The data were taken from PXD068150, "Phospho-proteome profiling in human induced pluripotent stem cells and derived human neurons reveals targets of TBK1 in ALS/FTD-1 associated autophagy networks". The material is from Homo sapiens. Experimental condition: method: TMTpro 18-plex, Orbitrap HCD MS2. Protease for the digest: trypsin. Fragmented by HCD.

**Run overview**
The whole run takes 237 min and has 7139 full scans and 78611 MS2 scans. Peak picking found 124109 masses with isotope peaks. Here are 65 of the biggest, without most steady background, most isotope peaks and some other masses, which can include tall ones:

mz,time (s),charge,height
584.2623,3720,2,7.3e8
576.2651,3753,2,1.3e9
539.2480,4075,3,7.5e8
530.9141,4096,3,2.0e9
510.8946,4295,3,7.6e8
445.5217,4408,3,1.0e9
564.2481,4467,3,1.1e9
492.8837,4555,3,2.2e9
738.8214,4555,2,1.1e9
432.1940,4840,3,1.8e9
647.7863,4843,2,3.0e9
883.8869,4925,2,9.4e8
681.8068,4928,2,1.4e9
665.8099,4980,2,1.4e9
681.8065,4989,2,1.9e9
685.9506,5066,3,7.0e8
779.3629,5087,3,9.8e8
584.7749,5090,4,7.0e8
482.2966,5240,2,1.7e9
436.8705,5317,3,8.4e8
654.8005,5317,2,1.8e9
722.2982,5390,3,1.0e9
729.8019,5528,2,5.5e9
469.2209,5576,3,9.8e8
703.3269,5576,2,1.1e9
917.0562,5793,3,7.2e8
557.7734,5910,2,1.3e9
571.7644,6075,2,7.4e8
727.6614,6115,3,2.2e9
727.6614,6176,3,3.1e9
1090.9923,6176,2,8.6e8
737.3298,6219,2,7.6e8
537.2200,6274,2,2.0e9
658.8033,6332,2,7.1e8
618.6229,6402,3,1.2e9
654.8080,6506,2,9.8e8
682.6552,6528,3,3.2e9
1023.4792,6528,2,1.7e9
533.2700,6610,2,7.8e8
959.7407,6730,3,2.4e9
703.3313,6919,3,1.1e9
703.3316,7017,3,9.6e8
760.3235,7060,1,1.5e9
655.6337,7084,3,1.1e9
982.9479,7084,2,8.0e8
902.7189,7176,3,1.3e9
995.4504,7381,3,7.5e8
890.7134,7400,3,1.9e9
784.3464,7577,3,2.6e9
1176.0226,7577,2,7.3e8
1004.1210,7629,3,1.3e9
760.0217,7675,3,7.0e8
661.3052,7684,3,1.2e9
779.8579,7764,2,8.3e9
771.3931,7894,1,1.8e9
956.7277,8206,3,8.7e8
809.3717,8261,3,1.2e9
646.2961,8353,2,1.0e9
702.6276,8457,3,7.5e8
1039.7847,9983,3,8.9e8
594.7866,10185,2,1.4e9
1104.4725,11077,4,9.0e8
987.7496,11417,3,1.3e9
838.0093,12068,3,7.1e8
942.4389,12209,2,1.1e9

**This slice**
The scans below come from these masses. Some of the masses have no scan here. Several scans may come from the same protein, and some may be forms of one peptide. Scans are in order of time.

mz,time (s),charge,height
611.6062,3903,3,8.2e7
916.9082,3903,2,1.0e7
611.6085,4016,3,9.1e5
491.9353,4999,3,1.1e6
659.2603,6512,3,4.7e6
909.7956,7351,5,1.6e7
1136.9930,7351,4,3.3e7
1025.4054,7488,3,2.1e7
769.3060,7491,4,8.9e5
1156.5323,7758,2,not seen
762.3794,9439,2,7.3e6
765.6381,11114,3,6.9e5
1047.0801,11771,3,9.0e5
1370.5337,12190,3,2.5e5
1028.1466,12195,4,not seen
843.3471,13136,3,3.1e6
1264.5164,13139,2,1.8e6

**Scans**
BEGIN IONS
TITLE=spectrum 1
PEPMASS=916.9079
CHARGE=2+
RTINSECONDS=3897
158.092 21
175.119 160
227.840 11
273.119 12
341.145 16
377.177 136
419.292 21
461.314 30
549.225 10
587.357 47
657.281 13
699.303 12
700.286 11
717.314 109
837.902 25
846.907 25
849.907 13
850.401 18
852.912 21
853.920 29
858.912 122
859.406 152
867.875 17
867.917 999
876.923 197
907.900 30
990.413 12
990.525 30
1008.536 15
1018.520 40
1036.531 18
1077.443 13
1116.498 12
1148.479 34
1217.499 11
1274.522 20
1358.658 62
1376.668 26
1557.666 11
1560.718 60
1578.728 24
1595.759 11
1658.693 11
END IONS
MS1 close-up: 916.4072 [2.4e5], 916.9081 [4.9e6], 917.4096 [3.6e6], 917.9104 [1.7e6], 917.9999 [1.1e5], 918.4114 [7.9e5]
Peptide candidates:
  [TMTpro]-RGS[Phospho]ASGSEPAGDSDR [99%]
Source protein: Biotin--protein ligase (HLCS, P50747)
Fragment assignments: y1-17 = 158.092; y1 = 175.119; y2-17 = 273.119; int(PAGD) = 341.145; y3 = 377.177; b1 = 461.314; y5 = 549.225; b3-98 = 587.357; y7-18 = 699.303; y7-17 = 700.286; y7 = 717.314; precursor-98^2 = 867.917; precursor-18^2 = 907.900; y10 = 990.413; b8-98 = 1018.520; y11 = 1077.443; b8 = 1116.498; y12 = 1148.479; y13-98 = 1217.499; y14-98 = 1274.522; b12-98 = 1358.658; b14-98 = 1560.718; b14 = 1658.693

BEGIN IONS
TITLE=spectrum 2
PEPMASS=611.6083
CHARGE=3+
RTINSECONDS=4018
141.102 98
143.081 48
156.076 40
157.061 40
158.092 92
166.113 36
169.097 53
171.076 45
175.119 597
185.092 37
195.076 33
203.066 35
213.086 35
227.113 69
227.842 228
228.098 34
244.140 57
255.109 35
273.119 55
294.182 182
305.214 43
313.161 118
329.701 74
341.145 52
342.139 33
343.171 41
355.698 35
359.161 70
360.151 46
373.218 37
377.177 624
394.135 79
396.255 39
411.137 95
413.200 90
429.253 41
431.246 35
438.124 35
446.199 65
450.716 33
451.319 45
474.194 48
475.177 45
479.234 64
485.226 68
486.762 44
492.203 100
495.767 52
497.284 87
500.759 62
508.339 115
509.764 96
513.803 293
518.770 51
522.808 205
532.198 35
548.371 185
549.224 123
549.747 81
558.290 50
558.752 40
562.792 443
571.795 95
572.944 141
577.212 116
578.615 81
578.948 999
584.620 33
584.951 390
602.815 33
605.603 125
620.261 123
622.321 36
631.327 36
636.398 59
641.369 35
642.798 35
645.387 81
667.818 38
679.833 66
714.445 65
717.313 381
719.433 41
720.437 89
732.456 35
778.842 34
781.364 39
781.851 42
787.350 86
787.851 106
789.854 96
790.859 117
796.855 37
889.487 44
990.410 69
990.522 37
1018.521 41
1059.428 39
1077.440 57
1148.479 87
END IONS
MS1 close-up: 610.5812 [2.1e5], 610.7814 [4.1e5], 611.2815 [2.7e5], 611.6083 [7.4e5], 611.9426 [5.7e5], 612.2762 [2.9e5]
Same neutral mass as scan 1, at another charge, but 2 min later. Recurring here: scan 1's y1, y3, y5, y7, y10, y11 and y12.
Peptide candidates:
  [TMTpro]-RGS[Phospho]ASGSEPAGDSDR [99%]
Source protein: Biotin--protein ligase (HLCS, P50747)
Fragment assignments: int(PA-28) = 141.102; y1-17 = 158.092; int(PA) = 169.097; y1 = 175.119; int(DS) = 203.066; y2-17 = 273.119; b3-98^2 = 294.182; tag ion = 305.214; b4-98^2 = 329.701; int(PAGD) = 341.145; b3^2 = 343.171; y7^2 = 359.161; y3-17 = 360.151; b5-98^2 = 373.218; y3 = 377.177; b5-18^2 = 413.200; b6^2 = 450.716; y4-18 = 474.194; y4-17 = 475.177; b7-18^2 = 485.226; y4 = 492.203; b8-98^2 = 509.764; y5-17 = 532.198; y5 = 549.224; b8-18^2 = 549.747; b9-98^2 = 558.290; b8^2 = 558.752; precursor-98^3 = 578.948; precursor-18^3 = 605.603; y6 = 620.261; b11-98^2 = 622.321; b10^2 = 642.798; b12-98^2 = 679.833; y7 = 717.313; b7-98 = 889.487; y10 = 990.410; b8-98 = 1018.521; y11-18 = 1059.428; y11 = 1077.440; y12 = 1148.479

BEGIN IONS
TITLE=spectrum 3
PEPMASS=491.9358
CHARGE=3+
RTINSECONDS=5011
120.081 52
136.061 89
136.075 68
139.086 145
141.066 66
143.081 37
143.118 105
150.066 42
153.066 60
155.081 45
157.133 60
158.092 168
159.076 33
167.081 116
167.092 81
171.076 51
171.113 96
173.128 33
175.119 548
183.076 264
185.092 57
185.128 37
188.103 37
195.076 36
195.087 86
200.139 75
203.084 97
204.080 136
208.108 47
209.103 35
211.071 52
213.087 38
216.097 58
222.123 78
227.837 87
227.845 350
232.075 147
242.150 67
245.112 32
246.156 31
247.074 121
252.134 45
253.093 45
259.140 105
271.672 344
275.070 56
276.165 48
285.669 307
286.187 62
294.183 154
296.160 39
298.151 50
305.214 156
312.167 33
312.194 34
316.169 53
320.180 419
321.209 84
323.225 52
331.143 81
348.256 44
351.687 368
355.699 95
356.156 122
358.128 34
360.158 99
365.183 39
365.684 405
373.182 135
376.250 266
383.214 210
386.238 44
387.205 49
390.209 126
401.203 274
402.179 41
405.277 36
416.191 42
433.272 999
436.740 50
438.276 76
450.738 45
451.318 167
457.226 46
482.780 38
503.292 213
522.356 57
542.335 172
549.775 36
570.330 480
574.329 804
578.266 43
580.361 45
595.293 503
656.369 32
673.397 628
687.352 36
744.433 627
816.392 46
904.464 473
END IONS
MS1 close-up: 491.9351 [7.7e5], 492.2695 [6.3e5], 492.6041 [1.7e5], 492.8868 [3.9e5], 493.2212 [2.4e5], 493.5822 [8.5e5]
Peptide candidates:
  [TMTpro]-AGHC[Carbamidomethyl]AVAINTR [99%]
Source protein: Host cell factor 1 (HCFC1, P51610)
Fragment assignments: int(AV-28) = 143.118; int(AI-28) = 157.133; y1-17 = 158.092; int(GH-28) = 167.092; int(AV) = 171.113; y1 = 175.119; int(AI) = 185.128; int(NT-28) = 188.103; int(GH) = 195.087; int(C[Carbamidomethyl]A-28) = 204.080; int(NT) = 216.097; int(C[Carbamidomethyl]A) = 232.075; int(AVA) = 242.150; y2-17 = 259.140; y2 = 276.165; b3^2 = 285.669; tag ion = 305.214; int(C[Carbamidomethyl]AV) = 331.143; a1 = 348.256; b4^2 = 365.684; y3-17 = 373.182; b1 = 376.250; y3 = 390.209; b5^2 = 401.203; int(C[Carbamidomethyl]AVA) = 402.179; a2 = 405.277; b2 = 433.272; b6^2 = 450.738; y4 = 503.292; a3 = 542.335; y10^2 = 549.775; b3 = 570.330; y5 = 574.329; y6-17 = 656.369; y6 = 673.397; y7 = 744.433; y8 = 904.464

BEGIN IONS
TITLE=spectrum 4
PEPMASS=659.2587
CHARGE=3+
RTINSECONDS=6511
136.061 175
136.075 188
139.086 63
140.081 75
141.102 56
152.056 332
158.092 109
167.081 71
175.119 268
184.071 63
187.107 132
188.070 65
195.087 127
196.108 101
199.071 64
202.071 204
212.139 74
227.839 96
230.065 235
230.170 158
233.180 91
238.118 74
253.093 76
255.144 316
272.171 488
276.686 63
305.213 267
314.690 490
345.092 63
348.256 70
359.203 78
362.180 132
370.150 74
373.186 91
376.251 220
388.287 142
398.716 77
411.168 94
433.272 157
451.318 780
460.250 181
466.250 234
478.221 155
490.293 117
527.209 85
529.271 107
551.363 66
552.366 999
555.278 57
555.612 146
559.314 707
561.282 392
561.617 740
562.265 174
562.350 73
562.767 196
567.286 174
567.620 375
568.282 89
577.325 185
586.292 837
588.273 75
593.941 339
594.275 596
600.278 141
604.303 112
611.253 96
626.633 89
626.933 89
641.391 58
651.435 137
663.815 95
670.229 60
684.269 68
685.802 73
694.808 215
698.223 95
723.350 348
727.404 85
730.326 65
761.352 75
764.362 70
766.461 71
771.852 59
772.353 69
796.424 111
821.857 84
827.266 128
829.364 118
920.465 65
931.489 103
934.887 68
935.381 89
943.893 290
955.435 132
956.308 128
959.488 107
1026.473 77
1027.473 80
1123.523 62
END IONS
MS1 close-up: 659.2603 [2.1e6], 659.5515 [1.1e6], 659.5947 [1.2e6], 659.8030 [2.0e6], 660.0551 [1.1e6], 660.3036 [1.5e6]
Peptide candidates:
  [TMTpro]-AGGS[Phospho]PAS[Phospho]YHGS[Phospho]TSPR [65%]
  [TMTpro]-AGGS[Phospho]PASY[Phospho]HGS[Phospho]TSPR [30%]
Source protein: Isoform 2 of Epsin-2 (EPN2, O95208-2) (or a close relative)
Fragment assignments under the best match: imm Y = 136.075; y1-17 = 158.092; y1 = 175.119; y2-17 = 255.144; y2 = 272.171; tag ion = 305.213; a1 = 348.256; y3 = 359.203; y7-98^2 = 362.180; b1 = 376.251; y7^2 = 411.168; b2 = 433.272; y4 = 460.250; b3 = 490.293; y9-98^2 = 527.209; y5-98 = 529.271; b4-98 = 559.314; y6-98 = 586.292; y11-98^2 = 611.253; y6 = 684.269; y7-98 = 723.350; b6-98 = 727.404

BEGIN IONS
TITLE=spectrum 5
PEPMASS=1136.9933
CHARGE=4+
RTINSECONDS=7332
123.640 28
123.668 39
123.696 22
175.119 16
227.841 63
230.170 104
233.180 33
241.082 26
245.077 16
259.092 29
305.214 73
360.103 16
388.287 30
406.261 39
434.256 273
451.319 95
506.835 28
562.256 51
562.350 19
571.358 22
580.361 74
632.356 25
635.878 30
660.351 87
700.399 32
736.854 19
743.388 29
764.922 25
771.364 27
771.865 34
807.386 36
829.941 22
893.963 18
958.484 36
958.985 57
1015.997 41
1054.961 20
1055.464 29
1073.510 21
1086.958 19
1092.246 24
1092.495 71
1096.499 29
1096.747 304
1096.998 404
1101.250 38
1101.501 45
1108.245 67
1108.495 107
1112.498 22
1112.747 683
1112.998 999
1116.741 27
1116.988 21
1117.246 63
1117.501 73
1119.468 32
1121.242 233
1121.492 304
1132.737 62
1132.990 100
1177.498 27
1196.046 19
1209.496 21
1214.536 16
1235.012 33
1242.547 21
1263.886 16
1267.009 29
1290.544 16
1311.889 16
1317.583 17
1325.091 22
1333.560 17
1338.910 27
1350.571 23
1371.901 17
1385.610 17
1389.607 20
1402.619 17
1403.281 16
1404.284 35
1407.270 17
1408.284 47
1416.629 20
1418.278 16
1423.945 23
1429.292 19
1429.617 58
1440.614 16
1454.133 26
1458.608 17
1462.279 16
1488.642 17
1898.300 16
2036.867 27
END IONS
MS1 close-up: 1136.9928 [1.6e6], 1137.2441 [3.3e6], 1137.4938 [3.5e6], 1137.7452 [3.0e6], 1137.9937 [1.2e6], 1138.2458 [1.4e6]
Peptide candidates:
  [TMTpro]-EPEM[Oxidation]PGPREES[Phospho]EEEEDEDDEEEEEEEK[TMTpro]EK[TMTpro] [99%]
Source protein: Protein DEK (DEK, P35659)
Fragment assignments: tag ion = 305.214; a1 = 406.261; b1 = 434.256; y1 = 451.319; y3^2 = 506.835; y2-18 = 562.350; y4^2 = 571.358; y2 = 580.361; a3 = 632.356; y5^2 = 635.878; b3 = 660.351; y6^2 = 700.399; b10^2 = 736.854; b4-64 = 743.388; y7^2 = 764.922; b11-98^2 = 771.364; b11-98^2 13C = 771.865; b4 = 807.386; y9^2 = 893.963; y10^2 = 958.484; y10^2 13C = 958.985; y11^2 = 1015.997; y12^2 = 1073.510; b16-98^2 = 1086.958; precursor-98^4 = 1112.498; precursor-17^4 = 1132.737; precursor-17^4 13C = 1132.990

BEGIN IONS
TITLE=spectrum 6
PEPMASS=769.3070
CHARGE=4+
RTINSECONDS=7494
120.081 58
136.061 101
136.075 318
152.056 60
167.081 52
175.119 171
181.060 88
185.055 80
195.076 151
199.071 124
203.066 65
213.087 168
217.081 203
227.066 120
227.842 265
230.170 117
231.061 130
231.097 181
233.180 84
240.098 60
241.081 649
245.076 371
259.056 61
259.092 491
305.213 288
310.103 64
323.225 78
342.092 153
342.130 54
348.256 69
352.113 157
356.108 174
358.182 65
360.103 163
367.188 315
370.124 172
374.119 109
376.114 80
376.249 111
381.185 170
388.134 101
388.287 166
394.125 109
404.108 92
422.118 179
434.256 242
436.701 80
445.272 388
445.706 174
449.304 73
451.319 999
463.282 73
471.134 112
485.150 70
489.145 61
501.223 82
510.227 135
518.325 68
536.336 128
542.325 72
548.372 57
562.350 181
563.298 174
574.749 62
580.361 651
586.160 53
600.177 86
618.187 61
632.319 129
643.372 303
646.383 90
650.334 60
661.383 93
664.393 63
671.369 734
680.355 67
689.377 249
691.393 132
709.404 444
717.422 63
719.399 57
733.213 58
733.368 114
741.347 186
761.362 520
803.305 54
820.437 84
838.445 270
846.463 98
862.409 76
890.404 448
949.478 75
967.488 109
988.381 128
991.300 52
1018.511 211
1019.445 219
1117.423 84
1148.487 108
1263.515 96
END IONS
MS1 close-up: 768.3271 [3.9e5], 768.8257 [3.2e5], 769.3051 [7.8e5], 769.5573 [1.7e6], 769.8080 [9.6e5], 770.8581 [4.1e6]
Compared with scan 5, this peptide measures about 1470.75 Da lighter. Recurring here: scan 5's b1, y1 and y2.
Peptide candidates:
  [TMTpro]-EES[Phospho]EEEEDEDDEEEEEEEK[TMTpro] [99%]
Source protein: Protein DEK (DEK, P35659)
Fragment assignments: tag ion = 305.213; int(DED-18) = 342.092; int(EED-18) = 356.108; int(DED) = 360.103; int(EEE-18) = 370.124; int(EED) = 374.119; int(EEE) = 388.134; b1 = 434.256; y1 = 451.319; int(EDED) = 489.145; y2-18 = 562.350; b2 = 563.298; y2 = 580.361; b3-98 = 632.319; y3-18 = 691.393; y3 = 709.404; b4-98 = 761.362; y4-18 = 820.437; y4 = 838.445; b5-98 = 890.404; y5-18 = 949.478; y5 = 967.488; b5 = 988.381; b6-98 = 1019.445; b6 = 1117.423; b7-98 = 1148.487; b8-98 = 1263.515

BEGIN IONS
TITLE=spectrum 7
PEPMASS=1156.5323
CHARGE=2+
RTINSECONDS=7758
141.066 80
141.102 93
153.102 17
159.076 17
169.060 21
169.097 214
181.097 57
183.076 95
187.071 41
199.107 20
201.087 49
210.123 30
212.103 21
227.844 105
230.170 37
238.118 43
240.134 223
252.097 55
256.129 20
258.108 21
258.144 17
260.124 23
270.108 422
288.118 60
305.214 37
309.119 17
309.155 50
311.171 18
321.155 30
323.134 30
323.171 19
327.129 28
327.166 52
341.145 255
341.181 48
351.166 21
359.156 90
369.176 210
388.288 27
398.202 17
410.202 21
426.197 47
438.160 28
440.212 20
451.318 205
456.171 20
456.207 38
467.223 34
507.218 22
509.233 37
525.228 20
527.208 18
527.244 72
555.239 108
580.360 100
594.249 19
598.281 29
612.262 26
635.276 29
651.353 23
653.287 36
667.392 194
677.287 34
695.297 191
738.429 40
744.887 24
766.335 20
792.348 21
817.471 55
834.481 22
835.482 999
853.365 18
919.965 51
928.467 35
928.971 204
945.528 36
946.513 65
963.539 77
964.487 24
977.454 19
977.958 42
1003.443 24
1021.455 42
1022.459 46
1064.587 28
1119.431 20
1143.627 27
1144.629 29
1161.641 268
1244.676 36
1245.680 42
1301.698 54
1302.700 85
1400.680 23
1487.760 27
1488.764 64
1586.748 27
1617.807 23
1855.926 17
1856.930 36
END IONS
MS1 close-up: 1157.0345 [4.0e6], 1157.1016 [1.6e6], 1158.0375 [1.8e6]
Peptide candidates:
  [Acetyl]-SASAPAAEGEGT[Phospho]PTQPASEK[TMTpro] [99%]
Source protein: Protein DEK (DEK, P35659)
Fragment assignments: int(AS-18) = 141.066; int(AP-28) = 141.102; int(AS) = 159.076; int(EG-18) = 169.060; int(AP) = 169.097; int(PT-18) = 181.097; b2-18 = 183.076; int(EG) = 187.071; int(PT) = 199.107; b2 = 201.087; int(SAP-18) = 238.118; int(APA) = 240.134; int(SAP) = 256.129; int(AEG) = 258.108; a3 = 260.124; b3-18 = 270.108; b3 = 288.118; tag ion = 305.214; int(PTQ-18) = 309.155; int(APAA) = 311.171; int(PTQ) = 327.166; b4-18 = 341.145; b4 = 359.156; int(PAAE) = 369.176; int(TQPA) = 398.202; int(PAAEG) = 426.197; y1 = 451.318; b5 = 456.207; b6-18 = 509.233; b6 = 527.244; int(PAAEGE) = 555.239; y2 = 580.360; b7 = 598.281; y10-98^2 = 651.353; y3 = 667.392; y4 = 738.429; b9-18 = 766.335; y5-18 = 817.471; y5 = 835.482; y16-98^2 = 928.467; y6-18 = 945.528; y6-17 = 946.513; y6 = 963.539; y16^2 = 977.454; y16^2 13C = 977.958; y7 = 1064.587; y8-18 = 1143.627; y8-18 13C = 1144.629; y8 = 1161.641; y9-98 = 1244.676; y9-98 13C = 1245.680; y10-98 = 1301.698; y10-98 13C = 1302.700; y12-98 = 1487.760; y16-98 = 1855.926; y16-98 13C = 1856.930

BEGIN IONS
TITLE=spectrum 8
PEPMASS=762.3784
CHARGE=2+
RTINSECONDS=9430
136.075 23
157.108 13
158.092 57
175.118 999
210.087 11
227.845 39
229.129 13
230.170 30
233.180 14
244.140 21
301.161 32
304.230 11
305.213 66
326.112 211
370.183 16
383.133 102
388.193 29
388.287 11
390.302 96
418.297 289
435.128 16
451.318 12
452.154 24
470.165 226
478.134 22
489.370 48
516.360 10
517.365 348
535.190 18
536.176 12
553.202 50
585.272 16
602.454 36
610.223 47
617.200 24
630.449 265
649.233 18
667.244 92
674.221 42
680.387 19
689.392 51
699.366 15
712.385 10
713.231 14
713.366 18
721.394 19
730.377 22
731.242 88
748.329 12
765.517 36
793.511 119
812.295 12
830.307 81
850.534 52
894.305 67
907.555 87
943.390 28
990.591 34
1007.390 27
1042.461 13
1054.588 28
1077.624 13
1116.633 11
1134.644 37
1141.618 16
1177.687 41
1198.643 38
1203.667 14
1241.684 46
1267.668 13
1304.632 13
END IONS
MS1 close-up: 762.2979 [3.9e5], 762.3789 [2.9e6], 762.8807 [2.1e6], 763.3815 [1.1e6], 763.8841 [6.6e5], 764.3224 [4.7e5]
Peptide candidates:
  [TMTpro]-LVIYGGM[Oxidation]SGC[Trioxidation]R [90%]
Source protein: Host cell factor 1 (HCFC1, P51610)
Fragment assignments: imm Y = 136.075; y1-18 = 157.108; y1-17 = 158.092; y1 = 175.118; tag ion = 305.213; y2 = 326.112; y3 = 383.133; a1 = 390.302; b1 = 418.297; y4-18 = 452.154; y4 = 470.165; a2 = 489.370; b2 = 517.365; y5-64 = 553.202; a3 = 602.454; y6-64 = 610.223; y5 = 617.200; b3 = 630.449; y7-64 = 667.244; y6 = 674.221; y7-18 = 713.231; precursor-64^2 = 730.377; y7 = 731.242; a4 = 765.517; b4 = 793.511; y8-64 = 830.307; b5 = 850.534; y8 = 894.305; b6 = 907.555; y9-64 = 943.390; b7-64 = 990.591; y9 = 1007.390; y10-64 = 1042.461; b7 = 1054.588; b8-64 = 1077.624; b9-64 = 1134.644; b8 = 1141.618; b9 = 1198.643

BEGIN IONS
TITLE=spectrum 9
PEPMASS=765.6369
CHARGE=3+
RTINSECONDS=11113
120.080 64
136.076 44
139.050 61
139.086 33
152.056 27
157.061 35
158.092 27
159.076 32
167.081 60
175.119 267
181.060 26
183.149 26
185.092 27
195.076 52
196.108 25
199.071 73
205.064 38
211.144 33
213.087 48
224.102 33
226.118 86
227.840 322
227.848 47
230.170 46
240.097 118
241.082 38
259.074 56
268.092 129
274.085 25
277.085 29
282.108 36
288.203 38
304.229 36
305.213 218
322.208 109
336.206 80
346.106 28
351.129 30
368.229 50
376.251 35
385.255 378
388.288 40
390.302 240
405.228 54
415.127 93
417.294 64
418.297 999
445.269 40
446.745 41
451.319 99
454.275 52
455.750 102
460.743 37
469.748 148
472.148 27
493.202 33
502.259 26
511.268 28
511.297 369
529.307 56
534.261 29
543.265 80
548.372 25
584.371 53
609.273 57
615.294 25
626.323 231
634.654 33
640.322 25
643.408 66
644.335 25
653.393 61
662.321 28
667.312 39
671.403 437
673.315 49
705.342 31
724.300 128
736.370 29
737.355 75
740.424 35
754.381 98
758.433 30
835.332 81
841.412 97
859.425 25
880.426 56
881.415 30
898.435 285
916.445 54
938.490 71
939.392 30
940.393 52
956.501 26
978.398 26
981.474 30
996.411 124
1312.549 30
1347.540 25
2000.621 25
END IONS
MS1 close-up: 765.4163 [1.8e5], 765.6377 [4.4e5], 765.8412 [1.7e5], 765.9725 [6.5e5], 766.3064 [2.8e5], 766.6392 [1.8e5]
Peptide candidates:
  [TMTpro]-LPS[Phospho]SSS[Phospho]EM[Oxidation]GSQDGS[Phospho]PLR [60%]
  [TMTpro]-LPSS[Phospho]SS[Phospho]EM[Oxidation]GSQDGS[Phospho]PLR [35%]
Source protein: Glutathione hydrolase 7 (GGT7, Q9UJ14)
Fragment assignments under the best match: y1-17 = 158.092; y1 = 175.119; int(PL-28) = 183.149; int(M[Oxidation]G) = 205.064; int(PL) = 211.144; int(EM[Oxidation]-18) = 259.074; int(EM[Oxidation]) = 277.085; y2 = 288.203; tag ion = 305.213; y3-17 = 368.229; y3 = 385.255; a1 = 390.302; b1 = 418.297; y4-98 = 454.275; y5-98 = 511.297; b3-98 = 584.371; y5 = 609.273; y6-98 = 626.323; b4-98 = 671.403; y6 = 724.300; y7-98 = 754.381; b5-98 = 758.433; y7-17 = 835.332; y8-98 = 841.412; y9-98 = 898.435; y8 = 939.392; y9-18 = 978.398; y9 = 996.411

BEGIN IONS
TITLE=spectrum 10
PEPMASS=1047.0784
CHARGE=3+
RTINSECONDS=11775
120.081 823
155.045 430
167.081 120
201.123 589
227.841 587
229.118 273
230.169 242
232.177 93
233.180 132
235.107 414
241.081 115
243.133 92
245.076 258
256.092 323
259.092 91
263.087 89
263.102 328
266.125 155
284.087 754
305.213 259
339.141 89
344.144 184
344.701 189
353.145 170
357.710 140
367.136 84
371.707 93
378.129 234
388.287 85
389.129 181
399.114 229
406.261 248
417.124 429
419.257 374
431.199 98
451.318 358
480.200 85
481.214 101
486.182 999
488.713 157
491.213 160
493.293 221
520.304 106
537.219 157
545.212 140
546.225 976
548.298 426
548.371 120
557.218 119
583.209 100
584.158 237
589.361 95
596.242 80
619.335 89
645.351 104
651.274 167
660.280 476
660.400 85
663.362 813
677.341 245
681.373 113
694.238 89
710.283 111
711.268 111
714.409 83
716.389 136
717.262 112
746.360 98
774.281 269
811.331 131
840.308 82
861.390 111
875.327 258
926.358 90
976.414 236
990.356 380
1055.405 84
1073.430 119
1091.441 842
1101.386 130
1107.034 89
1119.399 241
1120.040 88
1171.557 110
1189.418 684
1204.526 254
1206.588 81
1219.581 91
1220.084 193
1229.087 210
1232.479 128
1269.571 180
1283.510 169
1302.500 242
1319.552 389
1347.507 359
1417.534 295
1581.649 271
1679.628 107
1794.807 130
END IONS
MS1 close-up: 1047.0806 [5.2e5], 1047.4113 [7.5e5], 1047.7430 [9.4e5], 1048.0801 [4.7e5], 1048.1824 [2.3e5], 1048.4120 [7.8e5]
Peptide candidates:
  [TMTpro]-NEES[Phospho]DDDLDFDIDLEDTGGDHQM[Oxidation]N [99%]
Source protein: Isoform 2 of Uncharacterized protein C9orf85 (C9orf85, Q96MD7-1)
Fragment assignments: imm F = 120.081; tag ion = 305.213; int(DDL) = 344.144; int(GGDH) = 367.136; int(DFD) = 378.129; b1 = 419.257; y4-64 = 481.214; int(DLDF) = 491.213; a2 = 520.304; y4 = 545.212; b2 = 548.298; y5-64 = 596.242; b3 = 677.341; y7-64 = 710.283; y6 = 717.262; b4-98 = 746.360; y7 = 774.281; y8-64 = 811.331; b5-98 = 861.390; y8 = 875.327; y9-64 = 926.358; b6-98 = 976.414; y9 = 990.356; y10-64 = 1055.405; b7-98 = 1091.441; y10-18 = 1101.386; y10 = 1119.399; b7 = 1189.418; b8-98 = 1204.526; y11 = 1232.479; y12-64 = 1283.510; b8 = 1302.500; b9-98 = 1319.552; y12 = 1347.507; b9 = 1417.534; b11-98 = 1581.649; b11 = 1679.628

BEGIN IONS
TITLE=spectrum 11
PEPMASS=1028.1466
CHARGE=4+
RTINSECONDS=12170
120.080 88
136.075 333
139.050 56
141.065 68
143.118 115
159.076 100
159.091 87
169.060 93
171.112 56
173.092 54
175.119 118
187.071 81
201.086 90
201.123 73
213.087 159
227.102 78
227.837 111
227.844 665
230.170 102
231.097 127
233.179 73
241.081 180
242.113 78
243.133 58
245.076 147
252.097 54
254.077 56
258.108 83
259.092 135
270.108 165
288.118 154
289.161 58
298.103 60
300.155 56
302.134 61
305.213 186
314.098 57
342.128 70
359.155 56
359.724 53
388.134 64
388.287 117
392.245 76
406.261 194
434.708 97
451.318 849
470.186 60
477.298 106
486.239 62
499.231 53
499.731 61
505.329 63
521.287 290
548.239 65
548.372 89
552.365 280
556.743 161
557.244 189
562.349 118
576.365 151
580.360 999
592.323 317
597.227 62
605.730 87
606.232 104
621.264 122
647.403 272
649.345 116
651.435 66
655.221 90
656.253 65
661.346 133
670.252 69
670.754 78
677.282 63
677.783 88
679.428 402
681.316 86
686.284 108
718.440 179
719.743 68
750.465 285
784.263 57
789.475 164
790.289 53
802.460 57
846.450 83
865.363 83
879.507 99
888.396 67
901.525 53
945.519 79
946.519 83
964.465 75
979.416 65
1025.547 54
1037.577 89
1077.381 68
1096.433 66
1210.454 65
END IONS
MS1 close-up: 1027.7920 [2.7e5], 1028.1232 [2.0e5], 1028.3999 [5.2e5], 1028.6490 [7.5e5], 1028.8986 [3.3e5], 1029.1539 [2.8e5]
Peptide candidates:
  [TMTpro]-TDC[Carbamidomethyl]S[Phospho]DNS[Phospho]DS[Phospho]DNDEGTEGEATEGLEGTEAVEK[TMTpro] [35%]
  [TMTpro]-TDC[Carbamidomethyl]S[Phospho]DNS[Phospho]DSDNDEGT[Phospho]EGEATEGLEGTEAVEK[TMTpro] [15%]
  [TMTpro]-TDC[Carbamidomethyl]S[Phospho]DNS[Phospho]DSDNDEGTEGEAT[Phospho]EGLEGTEAVEK[TMTpro] [15%]
  [TMTpro]-TDC[Carbamidomethyl]S[Phospho]DNSDS[Phospho]DNDEGT[Phospho]EGEATEGLEGTEAVEK[TMTpro] [10%]
Source protein: A-kinase anchor protein 8-like (AKAP8L, Q9ULX6), if the peptide is right
Fragment assignments under the best match: int(GEA) = 258.108; int(EGT-18) = 270.108; int(EGT) = 288.118; int(EGL) = 300.155; int(EAT) = 302.134; tag ion = 305.213; int(GEAT) = 359.155; b1 = 406.261; y1 = 451.318; b2 = 521.287; y2-18 = 562.349; y2 = 580.360; y3 = 679.428; b3 = 681.316; y4 = 750.465; b5-98 = 865.363; y5 = 879.507; b6-98 = 979.416; y7 = 1037.577; b6 = 1077.381

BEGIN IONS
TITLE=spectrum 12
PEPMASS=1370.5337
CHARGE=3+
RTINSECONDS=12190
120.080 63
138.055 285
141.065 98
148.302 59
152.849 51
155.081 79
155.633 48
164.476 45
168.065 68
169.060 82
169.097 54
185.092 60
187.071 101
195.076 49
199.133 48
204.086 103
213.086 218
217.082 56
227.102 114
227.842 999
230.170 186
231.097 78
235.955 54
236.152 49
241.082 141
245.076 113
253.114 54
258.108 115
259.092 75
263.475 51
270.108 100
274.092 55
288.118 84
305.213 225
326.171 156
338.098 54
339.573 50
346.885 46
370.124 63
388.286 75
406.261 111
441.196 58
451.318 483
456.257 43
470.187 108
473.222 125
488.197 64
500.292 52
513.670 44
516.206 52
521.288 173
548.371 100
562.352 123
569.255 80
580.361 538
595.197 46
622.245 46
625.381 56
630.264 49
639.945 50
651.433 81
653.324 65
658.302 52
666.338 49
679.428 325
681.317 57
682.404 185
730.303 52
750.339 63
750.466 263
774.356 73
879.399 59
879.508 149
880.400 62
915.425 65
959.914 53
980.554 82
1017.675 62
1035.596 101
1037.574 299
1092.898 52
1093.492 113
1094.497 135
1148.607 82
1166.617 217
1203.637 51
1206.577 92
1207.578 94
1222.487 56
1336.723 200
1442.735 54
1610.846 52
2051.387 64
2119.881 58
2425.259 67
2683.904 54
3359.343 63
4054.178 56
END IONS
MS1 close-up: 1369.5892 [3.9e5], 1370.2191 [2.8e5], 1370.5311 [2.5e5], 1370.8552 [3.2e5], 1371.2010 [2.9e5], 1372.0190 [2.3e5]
Peptide candidates:
  [TMTpro]-TDC[Carbamidomethyl]S[Phospho]DNS[Phospho]DS[Phospho]DNDEGTEGEATEGLEGTEAVEK[TMTpro] [30%]
  [TMTpro]-TDC[Carbamidomethyl]S[Phospho]DNS[Phospho]DSDNDEGT[Phospho]EGEATEGLEGTEAVEK[TMTpro] [15%]
  [TMTpro]-TDC[Carbamidomethyl]S[Phospho]DNSDS[Phospho]DNDEGT[Phospho]EGEATEGLEGTEAVEK[TMTpro] [10%]
  [TMTpro]-TDC[Carbamidomethyl]S[Phospho]DNS[Phospho]DSDNDEGTEGEAT[Phospho]EGLEGTEAVEK[TMTpro] [10%]
Source protein: A-kinase anchor protein 8-like (AKAP8L, Q9ULX6), if the peptide is right
Fragment assignments under the best match: int(GEA) = 258.108; int(EGT-18) = 270.108; int(EGT) = 288.118; tag ion = 305.213; b1 = 406.261; y1 = 451.318; b2 = 521.288; y2-18 = 562.352; y2 = 580.361; a3 = 653.324; y3 = 679.428; b3 = 681.317; b4-98 = 750.339; y4 = 750.466; y5 = 879.508; y6 = 980.554; y7 = 1037.574; y8-18 = 1148.607; y8 = 1166.617; y10 = 1336.723

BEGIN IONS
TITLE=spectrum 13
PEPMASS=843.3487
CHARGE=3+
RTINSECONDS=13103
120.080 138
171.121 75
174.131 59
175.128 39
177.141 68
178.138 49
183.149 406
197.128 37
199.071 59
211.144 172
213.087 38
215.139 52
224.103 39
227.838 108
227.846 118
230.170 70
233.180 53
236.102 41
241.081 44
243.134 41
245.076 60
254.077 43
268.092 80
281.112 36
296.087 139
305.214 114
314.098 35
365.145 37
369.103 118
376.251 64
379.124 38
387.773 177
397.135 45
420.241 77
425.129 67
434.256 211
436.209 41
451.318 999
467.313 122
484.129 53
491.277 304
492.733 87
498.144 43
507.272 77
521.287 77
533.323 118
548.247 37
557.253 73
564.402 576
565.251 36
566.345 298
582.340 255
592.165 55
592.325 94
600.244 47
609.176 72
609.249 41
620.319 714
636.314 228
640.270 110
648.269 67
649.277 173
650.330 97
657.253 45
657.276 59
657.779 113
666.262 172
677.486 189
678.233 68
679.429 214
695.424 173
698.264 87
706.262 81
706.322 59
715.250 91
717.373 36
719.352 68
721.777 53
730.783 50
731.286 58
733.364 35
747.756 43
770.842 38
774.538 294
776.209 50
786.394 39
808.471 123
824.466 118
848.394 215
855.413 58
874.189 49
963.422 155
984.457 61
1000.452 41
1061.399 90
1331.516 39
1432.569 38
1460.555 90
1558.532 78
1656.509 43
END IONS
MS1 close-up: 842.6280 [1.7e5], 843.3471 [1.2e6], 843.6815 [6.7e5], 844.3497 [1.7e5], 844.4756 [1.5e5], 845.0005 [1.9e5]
Peptide candidates:
  [TMTpro]-ESES[Phospho]EDS[Phospho]S[Phospho]DDEPLIK[TMTpro] [98%]
Source protein: Protein DEK (DEK, P35659)
Fragment assignments: tag ion = 305.214; y4^2 = 387.773; b1 = 434.256; y1 = 451.318; b2 = 521.287; y2 = 564.402; b3 = 650.330; y3 = 677.486; b4-98 = 719.352; y4 = 774.538; b5-98 = 848.394; b6-98 = 963.422; b6 = 1061.399; b11-98 = 1656.509

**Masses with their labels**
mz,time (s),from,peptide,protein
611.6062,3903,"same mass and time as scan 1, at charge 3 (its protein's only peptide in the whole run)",[TMTpro]-RGS[Phospho]ASGSEPAGDSDR,HLCS (rests on one peptide)
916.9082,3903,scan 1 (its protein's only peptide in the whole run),[TMTpro]-RGS[Phospho]ASGSEPAGDSDR,HLCS (rests on one peptide)
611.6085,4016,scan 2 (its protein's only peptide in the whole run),[TMTpro]-RGS[Phospho]ASGSEPAGDSDR,HLCS (rests on one peptide)
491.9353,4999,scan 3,[TMTpro]-AGHC[Carbamidomethyl]AVAINTR,HCFC1
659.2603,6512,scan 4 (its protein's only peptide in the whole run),[TMTpro]-AGGS[Phospho]PAS[Phospho]YHGS[Phospho]TSPR (site uncertain),EPN2 (or a close relative) (rests on one peptide)
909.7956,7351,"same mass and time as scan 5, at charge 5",[TMTpro]-EPEM[Oxidation]PGPREES[Phospho]EEEEDEDDEEEEEEEK[TMTpro]EK[TMTpro],DEK
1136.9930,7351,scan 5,[TMTpro]-EPEM[Oxidation]PGPREES[Phospho]EEEEDEDDEEEEEEEK[TMTpro]EK[TMTpro],DEK
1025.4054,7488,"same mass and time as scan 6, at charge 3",[TMTpro]-EES[Phospho]EEEEDEDDEEEEEEEK[TMTpro],DEK
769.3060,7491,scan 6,[TMTpro]-EES[Phospho]EEEEDEDDEEEEEEEK[TMTpro],DEK
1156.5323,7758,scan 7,[Acetyl]-SASAPAAEGEGT[Phospho]PTQPASEK[TMTpro],DEK
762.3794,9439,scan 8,[TMTpro]-LVIYGGM[Oxidation]SGC[Trioxidation]R,HCFC1
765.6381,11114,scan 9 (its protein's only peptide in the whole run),[TMTpro]-LPS[Phospho]SSS[Phospho]EM[Oxidation]GSQDGS[Phospho]PLR (site uncertain),GGT7 (rests on one peptide)
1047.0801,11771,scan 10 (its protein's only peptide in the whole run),[TMTpro]-NEES[Phospho]DDDLDFDIDLEDTGGDHQM[Oxidation]N,C9orf85 (rests on one peptide)
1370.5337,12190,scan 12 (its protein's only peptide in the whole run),[TMTpro]-TDC[Carbamidomethyl]S[Phospho]DNS[Phospho]DS[Phospho]DNDEGTEGEATEGLEGTEAVEK[TMTpro] (only a guess),"AKAP8L, if the peptide is right (rests on one peptide)"
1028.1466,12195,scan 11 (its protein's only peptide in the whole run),[TMTpro]-TDC[Carbamidomethyl]S[Phospho]DNS[Phospho]DS[Phospho]DNDEGTEGEATEGLEGTEAVEK[TMTpro] (only a guess),"AKAP8L, if the peptide is right (rests on one peptide)"
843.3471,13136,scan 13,[TMTpro]-ESES[Phospho]EDS[Phospho]S[Phospho]DDEPLIK[TMTpro],DEK
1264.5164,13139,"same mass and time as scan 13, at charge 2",[TMTpro]-ESES[Phospho]EDS[Phospho]S[Phospho]DDEPLIK[TMTpro],DEK

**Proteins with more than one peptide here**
- Scans 3 and 8: 2 peptides of Host cell factor 1 (HCFC1, P51610). These scans cover residues 218-228 and 323-333 of its 2035 residues.
- Scans 5, 6, 7 and 13: 4 peptides of Protein DEK (DEK, P35659). These scans cover residues 2-50 and 300-314 of its 375 residues.